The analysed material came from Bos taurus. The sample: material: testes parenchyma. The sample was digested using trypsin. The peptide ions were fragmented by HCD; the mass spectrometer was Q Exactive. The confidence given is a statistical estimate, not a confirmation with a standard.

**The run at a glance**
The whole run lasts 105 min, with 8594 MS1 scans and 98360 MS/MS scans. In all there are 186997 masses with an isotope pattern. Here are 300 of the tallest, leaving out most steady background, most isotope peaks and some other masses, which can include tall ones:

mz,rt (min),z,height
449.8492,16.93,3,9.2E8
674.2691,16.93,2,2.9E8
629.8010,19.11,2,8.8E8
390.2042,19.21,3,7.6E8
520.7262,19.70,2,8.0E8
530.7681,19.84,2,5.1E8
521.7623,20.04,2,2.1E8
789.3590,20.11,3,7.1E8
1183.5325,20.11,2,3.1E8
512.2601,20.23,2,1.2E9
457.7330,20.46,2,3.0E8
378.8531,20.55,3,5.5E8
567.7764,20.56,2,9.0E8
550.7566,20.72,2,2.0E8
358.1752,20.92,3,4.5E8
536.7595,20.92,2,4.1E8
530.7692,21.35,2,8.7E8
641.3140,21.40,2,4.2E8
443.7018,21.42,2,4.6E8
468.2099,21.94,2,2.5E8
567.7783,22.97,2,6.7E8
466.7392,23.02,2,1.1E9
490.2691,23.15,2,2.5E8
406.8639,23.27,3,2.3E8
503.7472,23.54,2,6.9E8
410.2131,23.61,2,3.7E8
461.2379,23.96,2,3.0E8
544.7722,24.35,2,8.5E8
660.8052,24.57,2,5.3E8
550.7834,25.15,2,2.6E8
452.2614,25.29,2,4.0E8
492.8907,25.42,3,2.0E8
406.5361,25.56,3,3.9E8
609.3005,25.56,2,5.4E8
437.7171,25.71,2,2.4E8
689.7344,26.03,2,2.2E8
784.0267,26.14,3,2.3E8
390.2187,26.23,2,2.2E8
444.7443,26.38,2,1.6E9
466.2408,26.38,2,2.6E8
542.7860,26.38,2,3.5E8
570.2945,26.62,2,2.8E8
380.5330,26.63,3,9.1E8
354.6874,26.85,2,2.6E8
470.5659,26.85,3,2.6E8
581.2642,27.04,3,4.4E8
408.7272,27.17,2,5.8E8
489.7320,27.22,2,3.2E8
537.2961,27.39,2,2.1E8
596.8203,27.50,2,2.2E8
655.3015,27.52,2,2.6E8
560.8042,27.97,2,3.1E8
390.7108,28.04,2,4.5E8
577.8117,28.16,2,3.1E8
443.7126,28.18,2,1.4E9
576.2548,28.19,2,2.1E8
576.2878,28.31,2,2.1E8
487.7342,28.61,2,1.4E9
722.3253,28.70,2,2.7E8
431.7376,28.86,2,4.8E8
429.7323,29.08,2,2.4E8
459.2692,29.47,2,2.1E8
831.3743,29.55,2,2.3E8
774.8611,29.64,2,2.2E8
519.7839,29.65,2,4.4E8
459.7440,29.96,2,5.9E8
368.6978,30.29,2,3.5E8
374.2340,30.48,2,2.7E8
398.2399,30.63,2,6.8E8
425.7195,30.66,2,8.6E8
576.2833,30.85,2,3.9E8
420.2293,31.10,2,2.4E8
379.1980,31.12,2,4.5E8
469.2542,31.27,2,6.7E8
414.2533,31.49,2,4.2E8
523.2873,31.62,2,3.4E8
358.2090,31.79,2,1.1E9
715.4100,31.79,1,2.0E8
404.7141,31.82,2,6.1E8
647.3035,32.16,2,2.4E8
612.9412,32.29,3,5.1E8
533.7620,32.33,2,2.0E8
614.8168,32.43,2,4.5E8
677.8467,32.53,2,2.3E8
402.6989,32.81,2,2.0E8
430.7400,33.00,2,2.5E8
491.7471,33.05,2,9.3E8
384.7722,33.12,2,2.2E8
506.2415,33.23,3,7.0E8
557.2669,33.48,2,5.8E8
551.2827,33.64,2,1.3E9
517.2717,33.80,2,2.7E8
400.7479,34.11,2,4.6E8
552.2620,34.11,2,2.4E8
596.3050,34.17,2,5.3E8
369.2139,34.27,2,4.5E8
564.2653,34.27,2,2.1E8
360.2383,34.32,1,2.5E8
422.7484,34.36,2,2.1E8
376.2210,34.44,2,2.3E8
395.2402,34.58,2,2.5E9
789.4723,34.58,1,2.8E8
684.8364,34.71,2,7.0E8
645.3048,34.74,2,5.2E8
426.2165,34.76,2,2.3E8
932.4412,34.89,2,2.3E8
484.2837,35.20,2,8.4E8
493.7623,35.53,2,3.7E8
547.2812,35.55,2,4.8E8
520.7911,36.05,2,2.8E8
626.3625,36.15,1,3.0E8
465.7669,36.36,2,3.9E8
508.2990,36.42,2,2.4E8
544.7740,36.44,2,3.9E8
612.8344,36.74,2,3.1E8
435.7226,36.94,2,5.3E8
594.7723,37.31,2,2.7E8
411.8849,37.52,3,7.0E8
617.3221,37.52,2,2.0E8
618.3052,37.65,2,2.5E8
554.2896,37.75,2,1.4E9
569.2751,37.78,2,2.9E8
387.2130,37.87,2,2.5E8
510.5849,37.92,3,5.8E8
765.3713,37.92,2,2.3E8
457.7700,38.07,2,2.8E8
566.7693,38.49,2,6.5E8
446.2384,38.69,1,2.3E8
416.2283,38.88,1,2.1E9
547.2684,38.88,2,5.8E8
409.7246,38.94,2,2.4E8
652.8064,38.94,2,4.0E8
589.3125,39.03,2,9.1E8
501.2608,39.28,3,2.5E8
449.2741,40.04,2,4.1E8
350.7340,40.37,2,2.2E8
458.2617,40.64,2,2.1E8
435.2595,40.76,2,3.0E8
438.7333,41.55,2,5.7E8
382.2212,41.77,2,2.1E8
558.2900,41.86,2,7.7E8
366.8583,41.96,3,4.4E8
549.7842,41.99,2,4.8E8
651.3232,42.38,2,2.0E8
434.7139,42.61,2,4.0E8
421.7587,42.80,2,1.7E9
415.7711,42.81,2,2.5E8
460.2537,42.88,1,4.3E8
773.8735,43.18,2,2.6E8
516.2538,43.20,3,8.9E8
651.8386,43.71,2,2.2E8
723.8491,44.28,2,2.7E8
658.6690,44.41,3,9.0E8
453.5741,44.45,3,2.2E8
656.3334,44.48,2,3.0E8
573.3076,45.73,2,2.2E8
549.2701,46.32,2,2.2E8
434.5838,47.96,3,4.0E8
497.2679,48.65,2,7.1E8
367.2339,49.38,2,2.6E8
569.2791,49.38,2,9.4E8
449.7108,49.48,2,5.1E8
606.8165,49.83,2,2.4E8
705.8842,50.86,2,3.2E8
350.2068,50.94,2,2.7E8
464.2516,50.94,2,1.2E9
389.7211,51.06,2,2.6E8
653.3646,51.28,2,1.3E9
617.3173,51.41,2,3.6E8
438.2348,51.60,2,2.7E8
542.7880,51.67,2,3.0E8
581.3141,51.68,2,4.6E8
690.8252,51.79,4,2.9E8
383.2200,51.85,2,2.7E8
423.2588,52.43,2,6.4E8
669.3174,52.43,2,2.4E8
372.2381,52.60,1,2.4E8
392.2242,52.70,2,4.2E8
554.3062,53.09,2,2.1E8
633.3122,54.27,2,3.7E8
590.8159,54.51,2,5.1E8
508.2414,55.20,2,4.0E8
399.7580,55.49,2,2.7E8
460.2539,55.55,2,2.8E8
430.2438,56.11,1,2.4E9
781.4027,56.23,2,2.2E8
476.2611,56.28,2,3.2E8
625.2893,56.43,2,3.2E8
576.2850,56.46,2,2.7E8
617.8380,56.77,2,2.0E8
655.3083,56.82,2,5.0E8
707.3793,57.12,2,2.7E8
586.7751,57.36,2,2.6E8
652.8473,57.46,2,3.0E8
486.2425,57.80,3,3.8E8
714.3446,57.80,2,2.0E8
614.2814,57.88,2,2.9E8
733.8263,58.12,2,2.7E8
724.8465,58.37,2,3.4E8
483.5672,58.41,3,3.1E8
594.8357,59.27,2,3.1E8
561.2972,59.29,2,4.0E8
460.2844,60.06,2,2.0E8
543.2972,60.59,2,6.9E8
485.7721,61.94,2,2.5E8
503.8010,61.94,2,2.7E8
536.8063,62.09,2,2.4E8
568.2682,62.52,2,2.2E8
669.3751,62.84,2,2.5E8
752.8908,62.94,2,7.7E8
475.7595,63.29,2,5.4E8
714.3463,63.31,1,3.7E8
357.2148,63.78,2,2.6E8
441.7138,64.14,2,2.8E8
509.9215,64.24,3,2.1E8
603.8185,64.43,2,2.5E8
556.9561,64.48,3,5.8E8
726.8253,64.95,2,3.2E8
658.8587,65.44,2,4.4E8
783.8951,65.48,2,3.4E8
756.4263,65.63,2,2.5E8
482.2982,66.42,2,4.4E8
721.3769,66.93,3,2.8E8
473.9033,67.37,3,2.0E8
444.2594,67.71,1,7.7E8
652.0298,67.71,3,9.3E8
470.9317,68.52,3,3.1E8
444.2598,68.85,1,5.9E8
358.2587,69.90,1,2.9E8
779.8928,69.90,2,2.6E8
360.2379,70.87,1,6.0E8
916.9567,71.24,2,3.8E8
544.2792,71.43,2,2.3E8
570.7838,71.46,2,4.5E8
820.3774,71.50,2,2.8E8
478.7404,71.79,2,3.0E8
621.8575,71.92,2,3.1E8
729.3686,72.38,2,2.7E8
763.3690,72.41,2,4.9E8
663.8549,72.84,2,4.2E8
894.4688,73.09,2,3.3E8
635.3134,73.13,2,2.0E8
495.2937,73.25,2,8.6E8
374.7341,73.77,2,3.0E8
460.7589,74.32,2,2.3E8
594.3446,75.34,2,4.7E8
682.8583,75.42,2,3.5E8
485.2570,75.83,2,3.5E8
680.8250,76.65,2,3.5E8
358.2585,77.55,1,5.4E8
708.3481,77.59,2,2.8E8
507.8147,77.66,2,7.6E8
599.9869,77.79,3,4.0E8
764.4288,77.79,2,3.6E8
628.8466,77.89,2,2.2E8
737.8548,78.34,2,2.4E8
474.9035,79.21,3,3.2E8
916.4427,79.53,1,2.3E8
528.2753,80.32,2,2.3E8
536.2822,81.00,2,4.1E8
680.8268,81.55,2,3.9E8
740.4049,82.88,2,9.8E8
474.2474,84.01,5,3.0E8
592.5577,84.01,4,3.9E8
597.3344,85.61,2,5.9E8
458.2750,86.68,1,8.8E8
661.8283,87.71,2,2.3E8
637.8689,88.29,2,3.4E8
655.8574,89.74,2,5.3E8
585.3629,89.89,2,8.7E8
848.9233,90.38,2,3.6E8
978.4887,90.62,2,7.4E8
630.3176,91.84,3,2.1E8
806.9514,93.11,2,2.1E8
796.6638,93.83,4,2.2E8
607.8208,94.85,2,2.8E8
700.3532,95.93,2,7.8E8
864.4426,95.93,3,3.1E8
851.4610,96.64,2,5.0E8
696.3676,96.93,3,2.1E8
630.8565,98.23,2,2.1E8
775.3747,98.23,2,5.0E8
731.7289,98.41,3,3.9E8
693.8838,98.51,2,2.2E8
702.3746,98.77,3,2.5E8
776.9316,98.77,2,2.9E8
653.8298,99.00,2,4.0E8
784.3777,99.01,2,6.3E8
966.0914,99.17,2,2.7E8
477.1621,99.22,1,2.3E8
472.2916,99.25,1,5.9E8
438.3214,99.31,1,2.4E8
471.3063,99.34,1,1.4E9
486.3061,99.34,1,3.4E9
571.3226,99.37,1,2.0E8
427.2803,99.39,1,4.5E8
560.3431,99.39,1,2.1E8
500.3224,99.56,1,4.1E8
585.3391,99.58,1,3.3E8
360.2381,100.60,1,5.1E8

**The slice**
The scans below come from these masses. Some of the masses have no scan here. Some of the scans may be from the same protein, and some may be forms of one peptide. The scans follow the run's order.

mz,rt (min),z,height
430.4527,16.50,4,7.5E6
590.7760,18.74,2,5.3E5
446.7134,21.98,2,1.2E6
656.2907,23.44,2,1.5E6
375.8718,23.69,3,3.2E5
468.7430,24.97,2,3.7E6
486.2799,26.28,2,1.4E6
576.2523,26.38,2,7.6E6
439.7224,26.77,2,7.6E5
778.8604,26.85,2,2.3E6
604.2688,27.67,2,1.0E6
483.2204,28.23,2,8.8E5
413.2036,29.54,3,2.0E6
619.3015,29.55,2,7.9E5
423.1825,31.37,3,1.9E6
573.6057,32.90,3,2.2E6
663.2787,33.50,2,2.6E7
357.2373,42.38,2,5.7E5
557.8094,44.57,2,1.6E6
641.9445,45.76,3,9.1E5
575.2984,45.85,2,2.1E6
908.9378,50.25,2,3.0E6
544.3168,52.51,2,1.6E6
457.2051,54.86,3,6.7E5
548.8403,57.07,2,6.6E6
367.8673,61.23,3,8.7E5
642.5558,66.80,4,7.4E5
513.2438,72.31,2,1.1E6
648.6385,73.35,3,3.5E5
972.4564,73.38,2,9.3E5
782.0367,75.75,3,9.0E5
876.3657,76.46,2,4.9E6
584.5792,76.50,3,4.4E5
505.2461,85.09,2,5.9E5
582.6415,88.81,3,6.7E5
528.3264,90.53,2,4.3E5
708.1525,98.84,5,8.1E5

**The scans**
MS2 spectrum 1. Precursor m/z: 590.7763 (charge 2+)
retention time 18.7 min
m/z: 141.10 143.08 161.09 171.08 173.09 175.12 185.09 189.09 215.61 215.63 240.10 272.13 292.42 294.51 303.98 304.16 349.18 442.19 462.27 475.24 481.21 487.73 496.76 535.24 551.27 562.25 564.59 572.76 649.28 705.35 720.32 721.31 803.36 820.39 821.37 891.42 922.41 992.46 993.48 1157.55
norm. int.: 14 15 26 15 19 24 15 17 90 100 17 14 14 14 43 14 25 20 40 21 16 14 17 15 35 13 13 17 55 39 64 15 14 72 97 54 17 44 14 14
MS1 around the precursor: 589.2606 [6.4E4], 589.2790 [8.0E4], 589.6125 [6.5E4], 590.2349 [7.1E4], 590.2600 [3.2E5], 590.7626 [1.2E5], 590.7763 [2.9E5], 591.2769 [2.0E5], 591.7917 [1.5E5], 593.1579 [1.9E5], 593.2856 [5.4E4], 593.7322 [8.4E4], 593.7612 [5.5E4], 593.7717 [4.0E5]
Proposed peptide: TSTADNEISSR
How sure: 0.99
Protein: Vezatin (VEZT, F1MQ09)
Ions assigned: y1 175.12 | y3 349.18 | y4 462.27 | y6 705.35 | y7 820.39 | y8 891.42 | y9 992.46 | b2 189.09 | y7-NH3 803.36 | y9-H2O(2+) 487.73 | b2-H2O 171.08 | b3-H2O 272.13 | a2 161.09

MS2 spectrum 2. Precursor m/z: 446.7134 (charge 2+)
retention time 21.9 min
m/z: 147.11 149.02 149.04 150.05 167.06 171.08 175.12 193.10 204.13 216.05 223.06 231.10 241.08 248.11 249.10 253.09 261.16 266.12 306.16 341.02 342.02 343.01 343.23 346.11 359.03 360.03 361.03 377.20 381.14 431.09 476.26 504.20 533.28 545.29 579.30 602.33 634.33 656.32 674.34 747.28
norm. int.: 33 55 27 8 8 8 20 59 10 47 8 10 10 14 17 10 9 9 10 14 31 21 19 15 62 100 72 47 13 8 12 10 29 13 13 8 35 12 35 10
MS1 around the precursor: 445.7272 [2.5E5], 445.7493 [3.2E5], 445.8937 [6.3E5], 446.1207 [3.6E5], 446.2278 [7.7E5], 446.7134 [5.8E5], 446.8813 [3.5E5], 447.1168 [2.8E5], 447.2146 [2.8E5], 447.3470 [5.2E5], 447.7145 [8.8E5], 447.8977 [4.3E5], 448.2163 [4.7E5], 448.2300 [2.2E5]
Proposed peptide: EETGVAMR
How sure: 0.99
Protein: Protein-glutamine gamma-glutamyltransferase 2 (TGM2, P51176)
Ions assigned: y1 175.12 | y2 306.16 | y3 377.20 | y4 476.26 | y5 533.28 | y6 634.33 | b2-H2O 241.08 | a2 231.10

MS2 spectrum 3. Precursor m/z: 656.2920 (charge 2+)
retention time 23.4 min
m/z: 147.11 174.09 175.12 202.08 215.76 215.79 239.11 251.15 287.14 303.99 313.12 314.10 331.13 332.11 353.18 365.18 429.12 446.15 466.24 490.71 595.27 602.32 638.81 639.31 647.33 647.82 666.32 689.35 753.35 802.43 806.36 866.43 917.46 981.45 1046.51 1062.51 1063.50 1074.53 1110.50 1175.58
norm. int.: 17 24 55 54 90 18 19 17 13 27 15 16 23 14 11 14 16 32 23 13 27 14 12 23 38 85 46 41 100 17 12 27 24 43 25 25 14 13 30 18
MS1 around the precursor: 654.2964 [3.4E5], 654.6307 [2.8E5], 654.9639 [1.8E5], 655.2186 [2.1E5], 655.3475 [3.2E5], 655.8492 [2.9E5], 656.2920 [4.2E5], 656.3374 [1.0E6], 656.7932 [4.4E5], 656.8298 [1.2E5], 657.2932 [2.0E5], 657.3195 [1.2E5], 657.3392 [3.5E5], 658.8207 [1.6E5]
Proposed peptide: NSEDLSAETM(+15.99)AK
How sure: 0.99
Protein: Protein phosphatase methylesterase 1 (PPME1, Q58DN4)
Ions assigned: y1 147.11 | y3 365.18 | y4 466.24 | y5 595.27 | y6 666.32 | y7 753.35 | y8 866.43 | y9 981.45 | y10 1110.50 | b2 202.08 | b3 331.13 | b4 446.15 | y6-CH4SO 602.32 | y7-CH4SO 689.35 | y8-CH4SO 802.43 | y9-CH4SO 917.46 | b3-H2O 313.12 | b3-NH3 314.10 | b4-NH3 429.12 | a2 174.09 | internal SED 332.11

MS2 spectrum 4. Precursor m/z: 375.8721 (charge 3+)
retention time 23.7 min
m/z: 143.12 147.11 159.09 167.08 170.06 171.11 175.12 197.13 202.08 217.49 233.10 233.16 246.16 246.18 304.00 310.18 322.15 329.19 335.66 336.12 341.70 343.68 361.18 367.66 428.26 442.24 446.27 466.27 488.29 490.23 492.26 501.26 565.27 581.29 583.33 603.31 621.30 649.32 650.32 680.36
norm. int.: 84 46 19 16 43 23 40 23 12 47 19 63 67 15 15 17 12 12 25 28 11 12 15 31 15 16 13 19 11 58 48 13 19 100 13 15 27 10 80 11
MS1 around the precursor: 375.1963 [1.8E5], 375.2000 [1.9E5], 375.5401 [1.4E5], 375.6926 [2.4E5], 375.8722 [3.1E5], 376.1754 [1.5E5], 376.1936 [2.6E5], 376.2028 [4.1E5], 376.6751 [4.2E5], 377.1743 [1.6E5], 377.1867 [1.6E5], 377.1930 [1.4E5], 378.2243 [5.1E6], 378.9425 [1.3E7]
Proposed peptide: ELSNVHTAVR
How sure: 0.90
Protein: Vezatin (VEZT, F1MQ09)
Ions assigned: y1 175.12 | y4 446.27 | y5 583.33 | y6(2+) 341.70 | y8(2+) 442.24 | y4-H2O 428.26

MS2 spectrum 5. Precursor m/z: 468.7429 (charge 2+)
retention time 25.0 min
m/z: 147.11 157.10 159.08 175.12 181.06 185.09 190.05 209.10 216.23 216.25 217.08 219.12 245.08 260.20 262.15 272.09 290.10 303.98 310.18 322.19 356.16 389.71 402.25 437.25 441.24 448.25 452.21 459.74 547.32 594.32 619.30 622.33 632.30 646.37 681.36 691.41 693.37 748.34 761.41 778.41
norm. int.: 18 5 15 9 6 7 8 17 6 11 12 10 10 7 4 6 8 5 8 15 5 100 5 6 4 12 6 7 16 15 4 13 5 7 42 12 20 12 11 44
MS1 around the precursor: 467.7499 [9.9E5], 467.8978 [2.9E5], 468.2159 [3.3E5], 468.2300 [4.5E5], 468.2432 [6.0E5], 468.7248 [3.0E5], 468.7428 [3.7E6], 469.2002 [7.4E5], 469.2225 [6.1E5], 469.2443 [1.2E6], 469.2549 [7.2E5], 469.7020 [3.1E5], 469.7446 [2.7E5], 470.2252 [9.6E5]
Proposed peptide: GTPSGNLYK
How sure: 0.99
Protein: CD5 molecule like (CD5L, A6QNW7)
Ions assigned: y1 147.11 | y2 310.18 | y5 594.32 | y6 681.36 | y7 778.41 | y7(2+) 389.71 | b2 159.08 | precursor-H2O(2+) 459.74 | internal PS-CO 157.10 | internal PS 185.09 | internal PSGN 356.16 | internal PSGNLY 632.30

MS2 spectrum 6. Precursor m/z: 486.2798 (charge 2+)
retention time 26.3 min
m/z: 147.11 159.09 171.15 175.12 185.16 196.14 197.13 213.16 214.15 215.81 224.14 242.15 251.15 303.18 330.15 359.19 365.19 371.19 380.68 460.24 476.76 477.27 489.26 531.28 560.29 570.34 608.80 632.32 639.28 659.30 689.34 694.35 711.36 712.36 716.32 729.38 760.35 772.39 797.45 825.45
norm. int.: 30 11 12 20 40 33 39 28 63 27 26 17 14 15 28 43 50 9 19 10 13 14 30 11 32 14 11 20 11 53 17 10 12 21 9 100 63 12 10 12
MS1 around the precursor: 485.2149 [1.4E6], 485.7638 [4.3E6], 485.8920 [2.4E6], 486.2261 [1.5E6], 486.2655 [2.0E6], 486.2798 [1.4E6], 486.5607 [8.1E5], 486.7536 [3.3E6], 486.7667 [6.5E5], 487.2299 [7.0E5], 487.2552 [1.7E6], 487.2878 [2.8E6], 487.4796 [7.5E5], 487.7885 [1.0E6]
Proposed peptide: EDRPITIK
How sure: 0.25
Protein: Vacuolar protein sorting-associated protein 28 homolog (VPS28, Q3T178), if the peptide is right
Ions assigned: y1 147.11 | b6 712.36 | b7 825.45 | b6-H2O 694.35 | a7 797.45 | precursor-H2O(2+) 477.27
Likely interfering peptide: LHGSEDQEAWQR, charge 3, m/z 485.89; its peaks: y1 175.12 | b2 251.15 | y2 303.18 | y3 489.26 | y4 560.29 | b6 639.28 | y5 689.34

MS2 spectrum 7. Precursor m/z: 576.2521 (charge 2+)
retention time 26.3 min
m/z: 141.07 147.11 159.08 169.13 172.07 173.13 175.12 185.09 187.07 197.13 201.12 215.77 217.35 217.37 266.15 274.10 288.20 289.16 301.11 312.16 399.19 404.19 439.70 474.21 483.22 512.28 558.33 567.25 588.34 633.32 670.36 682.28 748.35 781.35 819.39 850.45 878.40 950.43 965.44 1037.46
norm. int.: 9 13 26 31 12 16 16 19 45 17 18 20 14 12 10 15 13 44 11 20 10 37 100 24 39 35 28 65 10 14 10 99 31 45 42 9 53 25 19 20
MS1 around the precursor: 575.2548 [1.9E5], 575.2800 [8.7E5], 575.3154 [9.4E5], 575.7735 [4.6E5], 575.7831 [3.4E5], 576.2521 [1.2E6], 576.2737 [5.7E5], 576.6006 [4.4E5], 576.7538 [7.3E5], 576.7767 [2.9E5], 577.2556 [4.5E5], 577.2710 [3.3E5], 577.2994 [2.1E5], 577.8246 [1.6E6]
Proposed peptide: GESPVDYDGGR
How sure: 0.99
Protein: Protein disulfide-isomerase A6 (PDIA6, A6QNL5)
Ions assigned: y1 175.12 | y3 289.16 | y4 404.19 | y5 567.25 | y6 682.28 | y7 781.35 | y8 878.40 | y8(2+) 439.70 | y9 965.44 | y9(2+) 483.22 | b2 187.07 | b3 274.10 | y9-H2O(2+) 474.21 | a2 159.08 | internal PV-CO 169.13 | internal SP 185.09 | internal PV 197.13 | internal PVD 312.16 | internal SPVD 399.19

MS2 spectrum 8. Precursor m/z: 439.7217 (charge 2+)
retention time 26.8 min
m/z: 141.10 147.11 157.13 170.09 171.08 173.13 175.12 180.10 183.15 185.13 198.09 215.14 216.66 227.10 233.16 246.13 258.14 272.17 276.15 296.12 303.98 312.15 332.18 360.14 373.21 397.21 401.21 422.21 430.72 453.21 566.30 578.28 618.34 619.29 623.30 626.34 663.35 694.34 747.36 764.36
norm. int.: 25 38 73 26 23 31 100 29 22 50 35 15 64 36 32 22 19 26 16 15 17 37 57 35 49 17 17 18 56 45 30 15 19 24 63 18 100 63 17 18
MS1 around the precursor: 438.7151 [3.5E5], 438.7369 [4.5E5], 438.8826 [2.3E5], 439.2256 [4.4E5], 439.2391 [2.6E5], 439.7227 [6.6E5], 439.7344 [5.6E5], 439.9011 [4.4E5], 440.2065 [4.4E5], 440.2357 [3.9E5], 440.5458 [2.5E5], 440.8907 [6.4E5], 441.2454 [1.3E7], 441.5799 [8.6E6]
Proposed peptide: QSPLYDR
How sure: 0.95
Protein: Xyloside xylosyltransferase 1 (XXYLT1, Q1RMU6)
Ions assigned: y1 175.12 | y3 453.21 | y4 566.30 | y5 663.35 | y5(2+) 332.18 | b2-H2O 198.09 | b3-NH3 296.12 | precursor-H2O(2+) 430.72

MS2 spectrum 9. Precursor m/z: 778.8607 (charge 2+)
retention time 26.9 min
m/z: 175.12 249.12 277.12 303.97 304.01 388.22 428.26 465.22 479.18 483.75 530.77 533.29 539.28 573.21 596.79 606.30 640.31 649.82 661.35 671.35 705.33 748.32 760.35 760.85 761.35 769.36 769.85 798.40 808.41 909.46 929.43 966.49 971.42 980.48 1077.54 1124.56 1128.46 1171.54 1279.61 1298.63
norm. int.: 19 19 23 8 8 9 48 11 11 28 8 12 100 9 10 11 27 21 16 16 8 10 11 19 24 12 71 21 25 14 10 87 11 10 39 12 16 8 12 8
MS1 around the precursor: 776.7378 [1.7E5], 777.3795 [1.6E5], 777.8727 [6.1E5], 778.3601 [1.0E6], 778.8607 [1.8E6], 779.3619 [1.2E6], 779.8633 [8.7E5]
Proposed peptide: EESSGTPAHQMNLR
How sure: 0.99
Protein: FERM domain containing kindlin 2 (FERMT2, A0AAA9SXS5)
Ions assigned: y1 175.12 | y4 533.29 | y5 661.35 | y6 798.40 | y8 966.49 | y8(2+) 483.75 | y10 1124.56 | y11(2+) 606.30 | y12 1298.63 | y12(2+) 649.82 | y13-H2O(2+) 705.33 | b6-H2O 573.21 | precursor-H2O(2+) 769.85
Likely interfering peptide: FESDPATHNEPGVR, charge 2, m/z 778.36; its peaks: b2 277.12 | y4 428.26 | b4 479.18 | y6 671.35 | y7 808.41 | y8 909.46 | y10 1077.54 | b10 1128.46

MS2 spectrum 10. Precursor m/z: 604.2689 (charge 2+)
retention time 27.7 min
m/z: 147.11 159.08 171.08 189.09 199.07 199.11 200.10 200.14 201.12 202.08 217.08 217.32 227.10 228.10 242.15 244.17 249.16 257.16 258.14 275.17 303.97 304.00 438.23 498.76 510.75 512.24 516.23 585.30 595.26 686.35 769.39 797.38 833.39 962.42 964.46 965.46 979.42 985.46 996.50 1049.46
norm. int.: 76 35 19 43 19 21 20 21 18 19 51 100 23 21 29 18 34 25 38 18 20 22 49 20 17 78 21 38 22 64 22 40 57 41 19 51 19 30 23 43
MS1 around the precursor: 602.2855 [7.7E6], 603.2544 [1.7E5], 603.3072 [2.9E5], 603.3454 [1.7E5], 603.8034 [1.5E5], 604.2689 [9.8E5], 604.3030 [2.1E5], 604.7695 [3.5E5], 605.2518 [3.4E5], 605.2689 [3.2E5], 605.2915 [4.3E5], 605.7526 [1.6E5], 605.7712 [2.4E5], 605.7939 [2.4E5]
Proposed peptide: ASSEM(+15.99)TFYQK
How sure: 0.99
Protein: Mitochondrial inner membrane protein OXA1L (OXA1L, Q3SYV3)
Ions assigned: y1 147.11 | y2 275.17 | y3 438.23 | y4 585.30 | y5 686.35 | y6 833.39 | y7 962.42 | y8 1049.46 | b2 159.08 | y2-H2O 257.16 | y2-NH3 258.14 | y6-CH4SO 769.39 | y8-CH4SO 985.46 | y8-H2O(2+) 516.23 | b3-H2O 228.10 | precursor-H2O(2+) 595.26

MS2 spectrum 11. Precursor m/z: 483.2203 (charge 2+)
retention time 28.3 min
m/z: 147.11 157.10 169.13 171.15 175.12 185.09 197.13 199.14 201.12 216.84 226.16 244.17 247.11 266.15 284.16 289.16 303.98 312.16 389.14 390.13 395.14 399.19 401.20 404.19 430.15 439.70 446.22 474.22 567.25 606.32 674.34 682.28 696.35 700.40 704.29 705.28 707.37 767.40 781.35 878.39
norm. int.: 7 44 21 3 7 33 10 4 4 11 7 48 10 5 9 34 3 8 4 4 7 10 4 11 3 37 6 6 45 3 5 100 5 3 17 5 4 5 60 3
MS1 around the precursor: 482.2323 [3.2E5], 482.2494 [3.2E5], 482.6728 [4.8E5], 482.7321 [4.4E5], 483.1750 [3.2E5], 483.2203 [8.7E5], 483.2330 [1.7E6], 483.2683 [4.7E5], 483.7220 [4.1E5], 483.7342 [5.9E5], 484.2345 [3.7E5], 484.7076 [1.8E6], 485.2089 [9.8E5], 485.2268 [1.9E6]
Against scan 7, this peptide measures about 186.06 Da lighter. Shared peaks include that scan's y1, y3, y4, y5, y6, y7, y8 and y8(2+).
Proposed peptide: SPVDYDGGR
How sure: 0.99
Protein: Protein disulfide-isomerase A6 (PDIA6, A6QNL5)
Ions assigned: y1 175.12 | y3 289.16 | y4 404.19 | y5 567.25 | y6 682.28 | y7 781.35 | y8 878.39 | y8(2+) 439.70 | b2 185.09 | b3 284.16 | b4 399.19 | b3-H2O 266.15 | a2 157.10 | internal PV-CO 169.13 | internal PV 197.13 | internal PVD 312.16

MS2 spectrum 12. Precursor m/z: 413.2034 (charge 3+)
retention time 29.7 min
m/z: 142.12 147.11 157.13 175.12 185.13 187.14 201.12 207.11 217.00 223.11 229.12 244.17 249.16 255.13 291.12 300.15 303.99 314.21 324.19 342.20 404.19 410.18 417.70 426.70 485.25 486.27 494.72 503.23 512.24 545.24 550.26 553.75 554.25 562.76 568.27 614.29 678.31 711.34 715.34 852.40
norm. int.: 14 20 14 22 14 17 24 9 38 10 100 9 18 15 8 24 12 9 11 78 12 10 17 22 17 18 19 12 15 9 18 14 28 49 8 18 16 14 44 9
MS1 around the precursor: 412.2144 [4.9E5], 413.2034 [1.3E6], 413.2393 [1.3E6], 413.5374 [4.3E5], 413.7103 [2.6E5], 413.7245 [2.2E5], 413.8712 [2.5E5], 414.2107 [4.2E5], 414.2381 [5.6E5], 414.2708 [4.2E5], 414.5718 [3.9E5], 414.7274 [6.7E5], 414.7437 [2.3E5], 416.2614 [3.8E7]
Proposed peptide: LTGNHTEFYR
How sure: 0.99
Protein: Mitochondrial inner membrane protein OXA1L (OXA1L, Q3SYV3)
Ions assigned: y1 175.12 | y3 485.25 | y4 614.29 | y5 715.34 | y6 852.40 | y6(2+) 426.70 | y8(2+) 512.24 | y9(2+) 562.76 | y6-H2O(2+) 417.70 | y8-H2O(2+) 503.23 | y9-H2O(2+) 553.75 | y9-NH3(2+) 554.25 | a2 187.14 | a3 244.17 | internal TGNH 410.18

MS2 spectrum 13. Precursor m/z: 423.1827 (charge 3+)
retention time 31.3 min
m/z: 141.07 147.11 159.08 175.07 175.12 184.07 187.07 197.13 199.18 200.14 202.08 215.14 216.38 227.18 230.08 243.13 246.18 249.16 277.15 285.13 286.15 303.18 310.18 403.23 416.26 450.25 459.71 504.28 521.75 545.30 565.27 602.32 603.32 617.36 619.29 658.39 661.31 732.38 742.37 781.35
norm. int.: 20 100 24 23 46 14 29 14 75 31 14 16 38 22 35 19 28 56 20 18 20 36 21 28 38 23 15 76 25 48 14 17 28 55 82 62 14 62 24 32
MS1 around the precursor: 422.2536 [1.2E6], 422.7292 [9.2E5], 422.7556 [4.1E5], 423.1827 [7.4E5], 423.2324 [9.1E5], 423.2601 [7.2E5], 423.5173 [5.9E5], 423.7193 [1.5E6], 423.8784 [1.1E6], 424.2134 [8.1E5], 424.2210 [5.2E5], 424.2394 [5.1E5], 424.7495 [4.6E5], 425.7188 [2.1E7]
Proposed peptide: DSFHSEDFQR
How sure: 0.99
Protein: Vitamin K-dependent protein S (PROS1, P07224)
Ions assigned: y1 175.12 | y2 303.18 | y3 450.25 | y4 565.27 | y6 781.35 | y7(2+) 459.71 | y2-NH3 286.15 | a2 175.07

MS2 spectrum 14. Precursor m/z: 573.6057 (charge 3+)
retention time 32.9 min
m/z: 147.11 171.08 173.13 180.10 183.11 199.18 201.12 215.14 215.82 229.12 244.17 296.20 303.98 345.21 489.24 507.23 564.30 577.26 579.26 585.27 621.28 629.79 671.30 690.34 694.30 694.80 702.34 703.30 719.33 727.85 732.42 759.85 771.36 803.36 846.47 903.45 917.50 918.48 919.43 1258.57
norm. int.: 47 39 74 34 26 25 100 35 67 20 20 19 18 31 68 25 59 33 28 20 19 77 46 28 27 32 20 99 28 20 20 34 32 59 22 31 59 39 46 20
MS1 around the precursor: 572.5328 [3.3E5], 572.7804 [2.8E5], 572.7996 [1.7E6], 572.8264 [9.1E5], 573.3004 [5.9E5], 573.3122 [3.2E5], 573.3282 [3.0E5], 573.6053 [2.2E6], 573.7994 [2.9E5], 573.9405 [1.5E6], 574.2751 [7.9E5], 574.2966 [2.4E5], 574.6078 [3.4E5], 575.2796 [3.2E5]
Proposed peptide: LSIM(+15.99)TSENHLNNSDK
How sure: 0.99
Protein: FERM domain containing kindlin 2 (FERMT2, A0AAA9SXS5)
Ions assigned: y1 147.11 | y5 577.26 | y6 690.34 | y10(2+) 579.26 | y11 1258.57 | y11(2+) 629.79 | y12(2+) 703.30 | y13(2+) 759.85 | y14(2+) 803.36 | b2 201.12 | y11-NH3(2+) 621.28 | y12-CH4SO(2+) 671.30 | y12-H2O(2+) 694.30 | y12-NH3(2+) 694.80 | y13-CH4SO(2+) 727.85 | y14-CH4SO(2+) 771.36 | b2-H2O 183.11 | b3-H2O 296.20 | a2 173.13

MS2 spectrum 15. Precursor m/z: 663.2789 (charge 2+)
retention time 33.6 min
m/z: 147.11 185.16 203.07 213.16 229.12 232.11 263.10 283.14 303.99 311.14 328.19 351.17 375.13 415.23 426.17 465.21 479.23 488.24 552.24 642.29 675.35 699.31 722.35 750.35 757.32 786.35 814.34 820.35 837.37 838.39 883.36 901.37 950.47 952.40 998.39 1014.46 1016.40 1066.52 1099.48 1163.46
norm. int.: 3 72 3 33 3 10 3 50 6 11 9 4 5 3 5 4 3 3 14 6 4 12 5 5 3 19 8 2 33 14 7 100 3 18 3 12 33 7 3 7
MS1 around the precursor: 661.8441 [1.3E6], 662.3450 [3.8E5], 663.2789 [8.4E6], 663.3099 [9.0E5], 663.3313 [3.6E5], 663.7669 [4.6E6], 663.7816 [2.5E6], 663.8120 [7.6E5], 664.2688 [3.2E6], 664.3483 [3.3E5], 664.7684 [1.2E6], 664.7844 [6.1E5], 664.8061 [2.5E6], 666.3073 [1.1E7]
Proposed peptide: YFNSGDYNM(+15.99)AK
How sure: 0.99
Protein: cAMP-regulated phosphoprotein 19 (LOC112445950, A0A3Q1NDP8)
Ions assigned: y1 147.11 | y4 479.23 | y5 642.29 | y6 757.32 | y7 814.34 | y8 901.37 | b2 311.14 | y7-CH4SO 750.35 | y8-CH4SO 837.37 | y8-H2O 883.36 | y9-NH3 998.39 | a2 283.14

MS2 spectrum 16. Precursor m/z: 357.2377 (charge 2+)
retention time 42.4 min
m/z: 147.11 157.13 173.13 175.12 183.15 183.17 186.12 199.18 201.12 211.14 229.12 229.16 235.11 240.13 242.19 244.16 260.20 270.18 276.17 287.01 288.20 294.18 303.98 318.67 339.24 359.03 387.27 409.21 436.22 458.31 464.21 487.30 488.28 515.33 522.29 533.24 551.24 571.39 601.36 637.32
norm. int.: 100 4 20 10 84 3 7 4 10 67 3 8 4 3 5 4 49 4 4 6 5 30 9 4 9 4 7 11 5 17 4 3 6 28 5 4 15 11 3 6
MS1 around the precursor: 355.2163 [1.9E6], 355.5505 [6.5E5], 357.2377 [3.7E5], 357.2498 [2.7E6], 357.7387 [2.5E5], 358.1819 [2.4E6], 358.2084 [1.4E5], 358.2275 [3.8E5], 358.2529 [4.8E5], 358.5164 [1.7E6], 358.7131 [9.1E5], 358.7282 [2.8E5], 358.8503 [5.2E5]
Proposed peptide: AALAVLR
How sure: 0.70
Competing matches: AALAVIR (prob. 0.20)
Protein: heme oxygenase (biliverdin-producing) (HMOX2, F1MTY9)
Ions assigned for the leading candidate: y1 175.12 | y2 288.20 | y3 387.27 | y4 458.31 | y5 571.39
Likely interfering peptide: SGKYDLDFK, charge 3, m/z 358.18; its peaks: y1 147.11 | y2 294.18 | y3 409.21 | b4 436.22 | y4 522.29 | b5 551.24 | y5 637.32

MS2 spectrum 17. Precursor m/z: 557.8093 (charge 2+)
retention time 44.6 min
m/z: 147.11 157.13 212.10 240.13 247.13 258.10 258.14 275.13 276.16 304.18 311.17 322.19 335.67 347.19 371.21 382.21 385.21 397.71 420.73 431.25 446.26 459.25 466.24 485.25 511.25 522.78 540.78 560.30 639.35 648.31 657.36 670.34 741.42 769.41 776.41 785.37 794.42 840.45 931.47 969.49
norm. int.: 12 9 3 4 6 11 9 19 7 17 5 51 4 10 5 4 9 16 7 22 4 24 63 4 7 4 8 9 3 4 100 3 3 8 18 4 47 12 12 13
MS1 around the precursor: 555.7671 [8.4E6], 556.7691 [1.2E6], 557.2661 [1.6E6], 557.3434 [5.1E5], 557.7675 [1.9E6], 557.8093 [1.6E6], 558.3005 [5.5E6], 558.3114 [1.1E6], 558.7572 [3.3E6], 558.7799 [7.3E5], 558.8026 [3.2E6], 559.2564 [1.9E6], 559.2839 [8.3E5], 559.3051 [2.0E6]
Proposed peptide: AELQQVEGLK
How sure: 0.60
Protein: RUN and FYVE domain-containing protein 1 (RUFY1, A0AAA9T405), if the peptide is right
Ions assigned: y1 147.11 | y4 446.26

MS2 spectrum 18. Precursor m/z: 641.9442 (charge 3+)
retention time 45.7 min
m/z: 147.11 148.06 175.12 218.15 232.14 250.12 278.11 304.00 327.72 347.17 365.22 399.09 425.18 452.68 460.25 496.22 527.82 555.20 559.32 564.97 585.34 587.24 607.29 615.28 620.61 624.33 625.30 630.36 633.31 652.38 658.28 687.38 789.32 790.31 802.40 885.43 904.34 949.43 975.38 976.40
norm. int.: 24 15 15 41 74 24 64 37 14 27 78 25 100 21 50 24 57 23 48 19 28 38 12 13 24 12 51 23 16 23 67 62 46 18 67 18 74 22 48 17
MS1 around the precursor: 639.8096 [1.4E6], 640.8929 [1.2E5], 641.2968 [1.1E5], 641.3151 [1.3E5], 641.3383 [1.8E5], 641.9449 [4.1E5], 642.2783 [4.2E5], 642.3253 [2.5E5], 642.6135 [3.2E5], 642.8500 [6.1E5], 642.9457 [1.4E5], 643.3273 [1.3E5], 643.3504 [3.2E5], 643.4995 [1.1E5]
Proposed peptide: RDAEDAMDAM(+15.99)DGAVLDGR
How sure: 0.99
Protein: Serine/arginine-rich splicing factor 2 (SRSF2, Q3MHR5)
Ions assigned: y1 175.12 | y2 232.14 | y3 347.17 | y4 460.25 | y5 559.32 | y6 630.36 | y7 687.38 | y8 802.40 | y9 949.43 | b5 587.24 | b6 658.28 | b7 789.32 | b8 904.34 | b8(2+) 452.68 | b9 975.38 | precursor-CH4SO(3+) 620.61

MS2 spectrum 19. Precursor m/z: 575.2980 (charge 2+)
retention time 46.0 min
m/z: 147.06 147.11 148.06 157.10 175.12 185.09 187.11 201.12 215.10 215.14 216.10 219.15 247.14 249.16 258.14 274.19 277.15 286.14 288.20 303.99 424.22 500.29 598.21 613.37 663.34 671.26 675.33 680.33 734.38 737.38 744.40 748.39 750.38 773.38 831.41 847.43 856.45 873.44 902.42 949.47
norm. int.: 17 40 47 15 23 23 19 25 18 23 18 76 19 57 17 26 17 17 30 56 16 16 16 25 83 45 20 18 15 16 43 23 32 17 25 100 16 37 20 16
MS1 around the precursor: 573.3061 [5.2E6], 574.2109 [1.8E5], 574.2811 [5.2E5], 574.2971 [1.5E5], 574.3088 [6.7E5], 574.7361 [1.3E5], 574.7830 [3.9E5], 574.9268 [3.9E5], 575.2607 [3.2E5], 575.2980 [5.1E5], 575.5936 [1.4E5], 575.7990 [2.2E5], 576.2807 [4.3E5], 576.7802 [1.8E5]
Proposed peptide: LSTNAYPDLR
How sure: 0.99
Protein: Vitamin K-dependent protein S (PROS1, P07224)
Ions assigned: y1 175.12 | y2 288.20 | y4 500.29 | y5 663.34 | y6 734.38 | y8 949.47 | b2 201.12

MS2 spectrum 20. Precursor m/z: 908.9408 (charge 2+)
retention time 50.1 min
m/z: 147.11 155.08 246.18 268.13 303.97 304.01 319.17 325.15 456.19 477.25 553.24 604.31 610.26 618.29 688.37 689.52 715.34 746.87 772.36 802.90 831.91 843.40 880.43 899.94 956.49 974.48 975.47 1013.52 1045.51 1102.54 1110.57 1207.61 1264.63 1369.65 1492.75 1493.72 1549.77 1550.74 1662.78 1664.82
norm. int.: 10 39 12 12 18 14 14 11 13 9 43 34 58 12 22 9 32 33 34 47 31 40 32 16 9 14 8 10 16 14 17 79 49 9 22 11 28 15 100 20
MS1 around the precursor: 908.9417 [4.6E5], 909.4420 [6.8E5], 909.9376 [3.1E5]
Proposed peptide: unidentified

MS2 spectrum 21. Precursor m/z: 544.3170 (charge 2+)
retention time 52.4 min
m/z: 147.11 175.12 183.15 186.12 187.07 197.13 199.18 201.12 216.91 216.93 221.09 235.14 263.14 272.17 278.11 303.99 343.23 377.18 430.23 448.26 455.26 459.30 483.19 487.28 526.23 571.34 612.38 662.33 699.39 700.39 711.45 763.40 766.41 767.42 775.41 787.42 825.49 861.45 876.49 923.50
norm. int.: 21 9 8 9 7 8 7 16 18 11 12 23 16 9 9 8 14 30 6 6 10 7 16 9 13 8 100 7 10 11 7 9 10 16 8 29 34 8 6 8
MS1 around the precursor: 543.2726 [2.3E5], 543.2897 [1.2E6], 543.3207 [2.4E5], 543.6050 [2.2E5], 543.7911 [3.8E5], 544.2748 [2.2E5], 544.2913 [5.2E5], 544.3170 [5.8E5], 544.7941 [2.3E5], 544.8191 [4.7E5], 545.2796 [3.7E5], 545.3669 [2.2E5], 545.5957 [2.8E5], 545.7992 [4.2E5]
Proposed peptide: VYNVPVAAVR
How sure: 0.90
Protein: Large ribosomal subunit protein uL23m (MRPL23, A0AAA9TWF5)
Ions assigned: y1 175.12 | y6 612.38 | y7 711.45 | y8 825.49 | b2 263.14 | b3 377.18 | a2 235.14

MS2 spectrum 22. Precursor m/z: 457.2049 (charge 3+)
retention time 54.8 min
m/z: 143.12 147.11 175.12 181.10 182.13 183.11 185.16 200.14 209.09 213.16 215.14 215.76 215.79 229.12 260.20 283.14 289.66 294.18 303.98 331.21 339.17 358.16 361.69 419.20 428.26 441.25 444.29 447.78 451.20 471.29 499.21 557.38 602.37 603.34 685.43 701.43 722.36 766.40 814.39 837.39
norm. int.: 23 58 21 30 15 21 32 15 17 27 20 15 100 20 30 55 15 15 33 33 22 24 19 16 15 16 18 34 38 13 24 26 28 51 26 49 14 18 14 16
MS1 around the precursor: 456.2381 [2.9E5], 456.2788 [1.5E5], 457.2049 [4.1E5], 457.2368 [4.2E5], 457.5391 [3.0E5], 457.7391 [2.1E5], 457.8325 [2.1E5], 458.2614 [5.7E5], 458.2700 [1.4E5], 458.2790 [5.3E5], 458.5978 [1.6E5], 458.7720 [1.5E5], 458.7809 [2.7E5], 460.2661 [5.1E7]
Proposed peptide: QPFC(+57.02)DGSHFFK
How sure: 0.99
Protein: MLLT6, PHD finger containing (MLLT6, F1MLY5)
Ions assigned: y1 147.11 | y2 294.18 | y3 441.25 | y4(2+) 289.66 | y6 722.36 | y6(2+) 361.69 | y7 837.39 | y7(2+) 419.20 | y8(2+) 499.21 | b2-NH3 209.09 | precursor-H2O(3+) 451.20

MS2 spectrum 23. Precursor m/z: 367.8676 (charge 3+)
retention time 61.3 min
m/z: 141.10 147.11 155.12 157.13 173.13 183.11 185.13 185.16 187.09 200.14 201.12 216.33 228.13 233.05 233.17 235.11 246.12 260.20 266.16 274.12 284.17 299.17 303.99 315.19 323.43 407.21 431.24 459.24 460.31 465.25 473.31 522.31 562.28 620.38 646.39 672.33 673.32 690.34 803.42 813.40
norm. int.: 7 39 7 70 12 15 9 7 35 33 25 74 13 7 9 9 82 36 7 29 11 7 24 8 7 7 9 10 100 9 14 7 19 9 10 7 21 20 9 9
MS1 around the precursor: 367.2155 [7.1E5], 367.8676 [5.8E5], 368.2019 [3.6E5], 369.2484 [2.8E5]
Proposed peptide: AINLQMFHK
How sure: 0.99
Protein: RUN and FYVE domain-containing protein 1 (RUFY1, A0AAA9T405)
Ions assigned: y1 147.11 | y2 284.17 | y3 431.24 | y4 562.28 | y5 690.34 | y6 803.42 | y7(2+) 459.24 | b2 185.13 | b3 299.17 | y2-H2O 266.16 | y5-NH3 673.32 | b5-H2O 522.31 | a2 157.13

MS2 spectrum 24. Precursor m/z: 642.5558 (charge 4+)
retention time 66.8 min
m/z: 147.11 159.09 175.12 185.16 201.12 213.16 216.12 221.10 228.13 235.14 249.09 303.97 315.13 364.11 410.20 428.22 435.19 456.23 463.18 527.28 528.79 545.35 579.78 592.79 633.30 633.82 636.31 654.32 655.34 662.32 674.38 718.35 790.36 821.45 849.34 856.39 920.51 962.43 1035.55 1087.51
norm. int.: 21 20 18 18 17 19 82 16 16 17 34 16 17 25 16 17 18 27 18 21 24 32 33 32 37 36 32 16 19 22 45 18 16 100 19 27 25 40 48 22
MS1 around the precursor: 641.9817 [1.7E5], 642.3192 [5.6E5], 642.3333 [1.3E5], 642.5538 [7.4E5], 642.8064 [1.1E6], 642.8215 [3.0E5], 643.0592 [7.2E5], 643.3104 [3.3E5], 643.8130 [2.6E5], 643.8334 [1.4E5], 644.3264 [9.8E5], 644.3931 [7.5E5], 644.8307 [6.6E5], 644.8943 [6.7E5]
Proposed peptide: ENALVQMADGSQAQLAM(+15.99)SHLN(+0.98)GHK
How sure: 0.55
Competing matches: ENALVQM(+15.99)ADGSQAQLAMSHLN(+0.98)GHK (prob. 0.10)
Protein: Polypyrimidine tract-binding protein 1 (PTBP1, Q8WN55), if the peptide is right
Ions assigned for the leading candidate: y1 147.11 | y4 456.23 | y12(2+) 662.32 | b3 315.13 | b4 428.22 | b5 527.28 | b6 655.34 | b4-H2O 410.20

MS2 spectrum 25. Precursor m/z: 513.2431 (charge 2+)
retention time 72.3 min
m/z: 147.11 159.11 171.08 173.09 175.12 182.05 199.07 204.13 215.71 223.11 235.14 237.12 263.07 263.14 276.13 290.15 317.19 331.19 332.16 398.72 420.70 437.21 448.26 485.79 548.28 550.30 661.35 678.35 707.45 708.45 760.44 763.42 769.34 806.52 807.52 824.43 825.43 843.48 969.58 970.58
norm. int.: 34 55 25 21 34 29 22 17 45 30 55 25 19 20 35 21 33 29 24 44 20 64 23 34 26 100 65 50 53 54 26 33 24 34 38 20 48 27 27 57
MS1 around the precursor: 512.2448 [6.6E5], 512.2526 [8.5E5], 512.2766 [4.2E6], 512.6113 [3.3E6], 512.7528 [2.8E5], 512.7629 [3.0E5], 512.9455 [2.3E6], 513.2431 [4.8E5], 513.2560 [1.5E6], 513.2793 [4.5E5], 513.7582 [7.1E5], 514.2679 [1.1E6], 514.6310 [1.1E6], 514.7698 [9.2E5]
Proposed peptide: DM(+15.99)WLSMVK
How sure: 0.90
Protein: Monoacylglycerol lipase ABHD6 (ABHD6, Q1LZ86)
Ions assigned: y1 147.11 | y6 763.42 | b2 263.07 | b2-CH4SO 199.07
Likely interfering peptide: EAFQLFDR, charge 2, m/z 513.26; its peaks: y1 175.12 | y2 290.15 | y3 437.21 | y4 550.30 | y5 678.35 | y6 825.43

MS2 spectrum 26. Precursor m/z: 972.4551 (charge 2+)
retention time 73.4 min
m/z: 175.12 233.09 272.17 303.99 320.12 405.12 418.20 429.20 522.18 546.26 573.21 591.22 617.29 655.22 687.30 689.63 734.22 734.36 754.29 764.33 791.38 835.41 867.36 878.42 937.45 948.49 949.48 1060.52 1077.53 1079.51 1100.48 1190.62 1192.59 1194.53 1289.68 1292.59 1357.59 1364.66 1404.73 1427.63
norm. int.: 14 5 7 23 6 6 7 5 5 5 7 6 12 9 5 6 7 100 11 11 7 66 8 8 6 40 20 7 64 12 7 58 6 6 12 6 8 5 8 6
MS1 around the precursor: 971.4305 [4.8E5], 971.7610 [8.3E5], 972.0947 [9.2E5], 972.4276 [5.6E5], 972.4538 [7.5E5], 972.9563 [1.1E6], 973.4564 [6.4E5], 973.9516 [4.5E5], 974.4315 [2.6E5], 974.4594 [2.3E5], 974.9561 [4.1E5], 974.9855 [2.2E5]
Proposed peptide: YSSSDDVIELTPSNFNR
How sure: 0.99
Protein: Protein disulfide-isomerase A6 (PDIA6, A6QNL5)
Ions assigned: y1 175.12 | y6 734.36 | y7 835.41 | y8 948.49 | y9 1077.53 | y10 1190.62 | y11 1289.68 | b6 655.22 | b7 754.29 | y9-NH3 1060.52 | b2-H2O 233.09 | b3-H2O 320.12 | b5-H2O 522.18 | internal SSDD 405.12

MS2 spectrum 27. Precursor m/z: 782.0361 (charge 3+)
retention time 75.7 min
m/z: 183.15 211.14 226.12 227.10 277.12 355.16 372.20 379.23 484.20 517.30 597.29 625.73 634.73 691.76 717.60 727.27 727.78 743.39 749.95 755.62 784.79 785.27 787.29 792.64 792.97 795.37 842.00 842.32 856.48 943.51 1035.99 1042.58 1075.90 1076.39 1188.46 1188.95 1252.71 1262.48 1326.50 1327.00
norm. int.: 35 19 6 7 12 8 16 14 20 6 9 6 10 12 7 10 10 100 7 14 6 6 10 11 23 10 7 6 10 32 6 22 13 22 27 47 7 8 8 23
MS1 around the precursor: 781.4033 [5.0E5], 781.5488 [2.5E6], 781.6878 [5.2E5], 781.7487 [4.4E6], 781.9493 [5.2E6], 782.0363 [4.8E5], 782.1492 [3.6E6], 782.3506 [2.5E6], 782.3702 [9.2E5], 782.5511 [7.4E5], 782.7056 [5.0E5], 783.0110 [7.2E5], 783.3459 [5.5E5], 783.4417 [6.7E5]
Proposed peptide: IC(+57.02)DEQEQALQEMGLHLSQSK
How sure: 0.60
Protein: RUN and FYVE domain-containing protein 1 (RUFY1, A0AAA9T405), if the peptide is right
Ions assigned: y18(2+) 1035.99

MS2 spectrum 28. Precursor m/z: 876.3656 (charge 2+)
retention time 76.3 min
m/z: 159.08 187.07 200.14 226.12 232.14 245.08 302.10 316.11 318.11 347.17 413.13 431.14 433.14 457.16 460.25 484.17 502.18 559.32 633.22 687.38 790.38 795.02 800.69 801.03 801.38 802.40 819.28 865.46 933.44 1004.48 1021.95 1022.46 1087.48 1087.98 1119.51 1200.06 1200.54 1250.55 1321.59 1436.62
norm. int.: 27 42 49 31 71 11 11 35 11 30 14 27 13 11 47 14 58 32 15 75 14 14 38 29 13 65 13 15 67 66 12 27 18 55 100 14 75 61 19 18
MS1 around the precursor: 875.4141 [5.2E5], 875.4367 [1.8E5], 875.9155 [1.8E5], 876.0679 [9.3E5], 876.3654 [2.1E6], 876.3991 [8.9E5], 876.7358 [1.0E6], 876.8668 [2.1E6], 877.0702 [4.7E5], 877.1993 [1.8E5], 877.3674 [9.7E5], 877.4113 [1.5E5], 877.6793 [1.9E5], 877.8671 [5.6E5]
Against scan 18, this peptide measures about 172.09 Da lighter. The peaks in common include scan 18's y2, y3, y4, y5, y7 and y8.
Proposed peptide: DAEDAMDAMDGAVLDGR
How sure: 0.99
Protein: Serine/arginine-rich splicing factor 2 (SRSF2, Q3MHR5)
Ions assigned: y2 232.14 | y3 347.17 | y4 460.25 | y5 559.32 | y7 687.38 | y8 802.40 | y9 933.44 | y10 1004.48 | y11 1119.51 | y12 1250.55 | y13 1321.59 | y14 1436.62 | b2 187.07 | b3 316.11 | b4 431.14 | b5 502.18 | b6 633.22 | b8 819.28 | b4-H2O 413.13 | b5-H2O 484.17 | a2 159.08 | internal ED 245.08 | internal DAM 318.11 | internal DAMD 433.14

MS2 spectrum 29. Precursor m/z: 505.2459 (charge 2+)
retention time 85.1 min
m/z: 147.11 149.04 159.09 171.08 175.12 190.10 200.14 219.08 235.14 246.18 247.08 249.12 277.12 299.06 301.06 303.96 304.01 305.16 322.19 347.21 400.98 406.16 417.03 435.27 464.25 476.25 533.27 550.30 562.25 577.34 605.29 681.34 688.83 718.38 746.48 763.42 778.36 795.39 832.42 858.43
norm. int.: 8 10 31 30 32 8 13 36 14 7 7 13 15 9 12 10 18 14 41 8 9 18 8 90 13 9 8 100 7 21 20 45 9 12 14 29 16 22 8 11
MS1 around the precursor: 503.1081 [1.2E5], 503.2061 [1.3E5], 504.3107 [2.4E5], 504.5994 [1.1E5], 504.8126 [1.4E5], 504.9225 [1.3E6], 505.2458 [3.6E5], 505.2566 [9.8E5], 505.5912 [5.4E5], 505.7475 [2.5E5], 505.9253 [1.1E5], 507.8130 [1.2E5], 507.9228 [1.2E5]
Against scan 25, the neutral mass is about 15.99 Da lighter. Recurring here: that scan's y1 and y6. Moved by the same mass: scan 25's b2 to 247.08.
Proposed peptide: DMWLSMVK
How sure: 0.99
Protein: Monoacylglycerol lipase ABHD6 (ABHD6, Q1LZ86)
Ions assigned: y1 147.11 | y2 246.18 | y4 464.25 | y5 577.34 | y6 763.42 | b2 247.08 | a2 219.08 | imm W 159.09
Likely interfering peptide: AKFEELNMDLFR, charge 3, m/z 504.92; its peaks: y1 175.12 | b2 200.14 | y2 322.19 | b3 347.21 | y3 435.27 | b4 476.25 | y4 550.30 | b5 605.29 | y5 681.34 | b6 718.38 | b7 832.42

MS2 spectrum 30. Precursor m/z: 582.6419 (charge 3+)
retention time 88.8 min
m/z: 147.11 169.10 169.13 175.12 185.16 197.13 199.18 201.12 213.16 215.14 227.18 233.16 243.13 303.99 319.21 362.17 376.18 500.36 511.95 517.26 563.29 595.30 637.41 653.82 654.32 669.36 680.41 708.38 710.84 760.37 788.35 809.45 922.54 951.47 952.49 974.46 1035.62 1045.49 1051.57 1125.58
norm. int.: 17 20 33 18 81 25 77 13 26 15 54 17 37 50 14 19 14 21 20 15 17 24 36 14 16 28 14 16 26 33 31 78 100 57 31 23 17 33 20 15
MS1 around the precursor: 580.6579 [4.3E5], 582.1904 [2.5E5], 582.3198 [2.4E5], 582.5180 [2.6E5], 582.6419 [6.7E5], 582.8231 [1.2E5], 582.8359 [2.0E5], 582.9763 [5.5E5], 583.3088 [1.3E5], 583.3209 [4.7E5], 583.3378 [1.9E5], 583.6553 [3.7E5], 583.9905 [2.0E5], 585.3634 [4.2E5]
Proposed peptide: LLVDFLASVHSTDNSK
How sure: 0.90
Protein: Monoacylglycerol lipase ABHD6 (ABHD6, Q1LZ86)
Ions assigned: y1 147.11 | y7 788.35 | y9 974.46 | y10 1045.49 | y13(2+) 710.84 | y14(2+) 760.37 | b2 227.18 | a2 199.18 | internal VDF 362.17 | internal DFL 376.18

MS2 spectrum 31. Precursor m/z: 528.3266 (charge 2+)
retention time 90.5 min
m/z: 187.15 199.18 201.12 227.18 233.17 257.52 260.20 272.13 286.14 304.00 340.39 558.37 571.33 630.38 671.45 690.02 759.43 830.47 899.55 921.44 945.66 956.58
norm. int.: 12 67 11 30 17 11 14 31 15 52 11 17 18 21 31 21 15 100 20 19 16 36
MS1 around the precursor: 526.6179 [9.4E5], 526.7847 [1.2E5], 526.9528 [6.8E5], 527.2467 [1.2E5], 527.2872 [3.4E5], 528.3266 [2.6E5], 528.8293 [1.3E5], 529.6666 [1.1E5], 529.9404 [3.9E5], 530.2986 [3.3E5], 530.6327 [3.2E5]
Proposed peptide: VGDLLQAVLK
How sure: 0.99
Protein: A-kinase anchoring protein 11 (AKAP11, F1N388)
Ions assigned: y2 260.20 | y5 558.37 | y6 671.45 | y8 899.55 | y9 956.58 | b3 272.13 | internal GDL 286.14

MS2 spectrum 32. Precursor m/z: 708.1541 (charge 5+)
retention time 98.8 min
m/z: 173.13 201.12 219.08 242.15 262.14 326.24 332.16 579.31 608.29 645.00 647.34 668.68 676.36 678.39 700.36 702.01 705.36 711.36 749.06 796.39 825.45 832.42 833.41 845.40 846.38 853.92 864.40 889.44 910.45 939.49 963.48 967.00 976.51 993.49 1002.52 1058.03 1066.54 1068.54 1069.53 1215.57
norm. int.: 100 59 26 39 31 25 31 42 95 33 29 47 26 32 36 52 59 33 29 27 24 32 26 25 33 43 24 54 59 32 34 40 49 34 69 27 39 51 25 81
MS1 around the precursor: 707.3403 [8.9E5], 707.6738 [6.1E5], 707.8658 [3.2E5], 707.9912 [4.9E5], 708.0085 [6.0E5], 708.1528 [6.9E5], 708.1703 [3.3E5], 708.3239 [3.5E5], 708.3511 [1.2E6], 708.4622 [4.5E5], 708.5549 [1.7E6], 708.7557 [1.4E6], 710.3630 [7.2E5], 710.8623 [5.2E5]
Proposed peptide: M(+15.99)ALIQM(+15.99)GSVEEAIQALIDLHNHDLGENHHLR
How sure: 0.90
Protein: Polypyrimidine tract-binding protein 1 (PTBP1, Q8WN55)
Ions assigned: y5 676.36 | y13(2+) 796.39 | y14(2+) 853.92 | y15(2+) 910.45 | y16(2+) 967.00 | y16(3+) 645.00 | y17(2+) 1002.52 | y17(3+) 668.68 | y18(2+) 1066.54 | y18(3+) 711.36 | y19(3+) 749.06 | b2 219.08 | b3 332.16 | b8 864.40 | b9 963.48 | y7-NH3 845.40 | y18-NH3(2+) 1058.03 | b8-H2O 846.38 | internal IQ 242.15
Likely interfering peptide: TVM(+15.99)ENFVAFVDK, charge 2, m/z 708.35; its peaks: b2 201.12 | y2 262.14 | y5 579.31 | y6 678.39 | y7 825.45 | y9 1068.54 | y10 1215.57

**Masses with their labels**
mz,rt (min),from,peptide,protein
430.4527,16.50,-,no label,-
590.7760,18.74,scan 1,TSTADNEISSR,VEZT
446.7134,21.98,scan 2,EETGVAMR,TGM2
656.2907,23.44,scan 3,NSEDLSAETM(+15.99)AK,PPME1
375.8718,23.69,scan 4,ELSNVHTAVR,VEZT
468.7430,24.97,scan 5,GTPSGNLYK,CD5L
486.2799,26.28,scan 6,EDRPITIK (only a guess),"VPS28, if the peptide is right"
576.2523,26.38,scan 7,GESPVDYDGGR,PDIA6
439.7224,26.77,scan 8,QSPLYDR,XXYLT1
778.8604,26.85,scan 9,EESSGTPAHQMNLR,FERMT2
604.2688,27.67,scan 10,ASSEM(+15.99)TFYQK,OXA1L
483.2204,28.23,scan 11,SPVDYDGGR,PDIA6
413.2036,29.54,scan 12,LTGNHTEFYR,OXA1L
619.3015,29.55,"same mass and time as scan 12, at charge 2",LTGNHTEFYR,OXA1L
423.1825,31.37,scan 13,DSFHSEDFQR,PROS1
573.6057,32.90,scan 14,LSIM(+15.99)TSENHLNNSDK,FERMT2
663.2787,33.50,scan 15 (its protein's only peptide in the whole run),YFNSGDYNM(+15.99)AK,cAMP-regulated phosphoprotein 19 (A0A3Q1NDP8) (rests on one peptide)
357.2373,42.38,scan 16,AALAVLR (I or L uncertain),HMOX2
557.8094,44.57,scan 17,AELQQVEGLK (uncertain),"RUFY1, if the peptide is right"
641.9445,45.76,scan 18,RDAEDAMDAM(+15.99)DGAVLDGR,SRSF2
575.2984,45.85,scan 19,LSTNAYPDLR,PROS1
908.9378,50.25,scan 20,no label,-
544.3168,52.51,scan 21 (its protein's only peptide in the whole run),VYNVPVAAVR,MRPL23 (rests on one peptide)
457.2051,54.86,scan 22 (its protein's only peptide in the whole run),QPFC(+57.02)DGSHFFK,MLLT6 (rests on one peptide)
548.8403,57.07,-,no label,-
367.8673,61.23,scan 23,AINLQMFHK,RUFY1
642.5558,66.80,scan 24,ENALVQMADGSQAQLAM(+15.99)SHLN(+0.98)GHK (uncertain),"PTBP1, if the peptide is right"
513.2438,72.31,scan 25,DM(+15.99)WLSMVK,ABHD6
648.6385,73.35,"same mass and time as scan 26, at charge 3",YSSSDDVIELTPSNFNR,PDIA6
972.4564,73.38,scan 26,YSSSDDVIELTPSNFNR,PDIA6
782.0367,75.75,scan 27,IC(+57.02)DEQEQALQEMGLHLSQSK (uncertain),"RUFY1, if the peptide is right"
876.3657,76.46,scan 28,DAEDAMDAMDGAVLDGR,SRSF2
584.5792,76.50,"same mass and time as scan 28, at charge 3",DAEDAMDAMDGAVLDGR,SRSF2
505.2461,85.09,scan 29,DMWLSMVK,ABHD6
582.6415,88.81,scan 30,LLVDFLASVHSTDNSK,ABHD6
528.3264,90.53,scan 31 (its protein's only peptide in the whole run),VGDLLQAVLK,AKAP11 (rests on one peptide)
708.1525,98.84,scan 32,M(+15.99)ALIQM(+15.99)GSVEEAIQALIDLHNHDLGENHHLR,PTBP1

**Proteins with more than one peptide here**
- Scans 1 and 4: 2 peptides of Vezatin (VEZT, F1MQ09). These scans cover residues 427-436 and 656-666 of its 786 residues.
- Scans 7, 11 and 26: 3 peptides of Protein disulfide-isomerase A6 (PDIA6, A6QNL5). These scans cover residues 34-50 and 259-269 of its 453 residues.
- Scans 9 and 14: 2 peptides of FERM domain containing kindlin 2 (FERMT2, A0AAA9SXS5). These scans cover residues 348-362 and 432-445 of its 708 residues.
- Scans 10 and 12: 2 peptides of Mitochondrial inner membrane protein OXA1L (OXA1L, Q3SYV3). These scans cover residues 188-207 of its 441 residues.
- Scans 13 and 19: 2 peptides of Vitamin K-dependent protein S (PROS1, P07224). These scans cover residues 102-111 and 592-601 of its 675 residues.
- Scans 18 and 28: 2 peptides of Serine/arginine-rich splicing factor 2 (SRSF2, Q3MHR5). These scans cover residues 66-83 of its 221 residues.
- Scans 25, 29 and 30: 2 peptides of Monoacylglycerol lipase ABHD6 (ABHD6, Q1LZ86). These scans cover residues 85-92 and 319-334 of its 337 residues.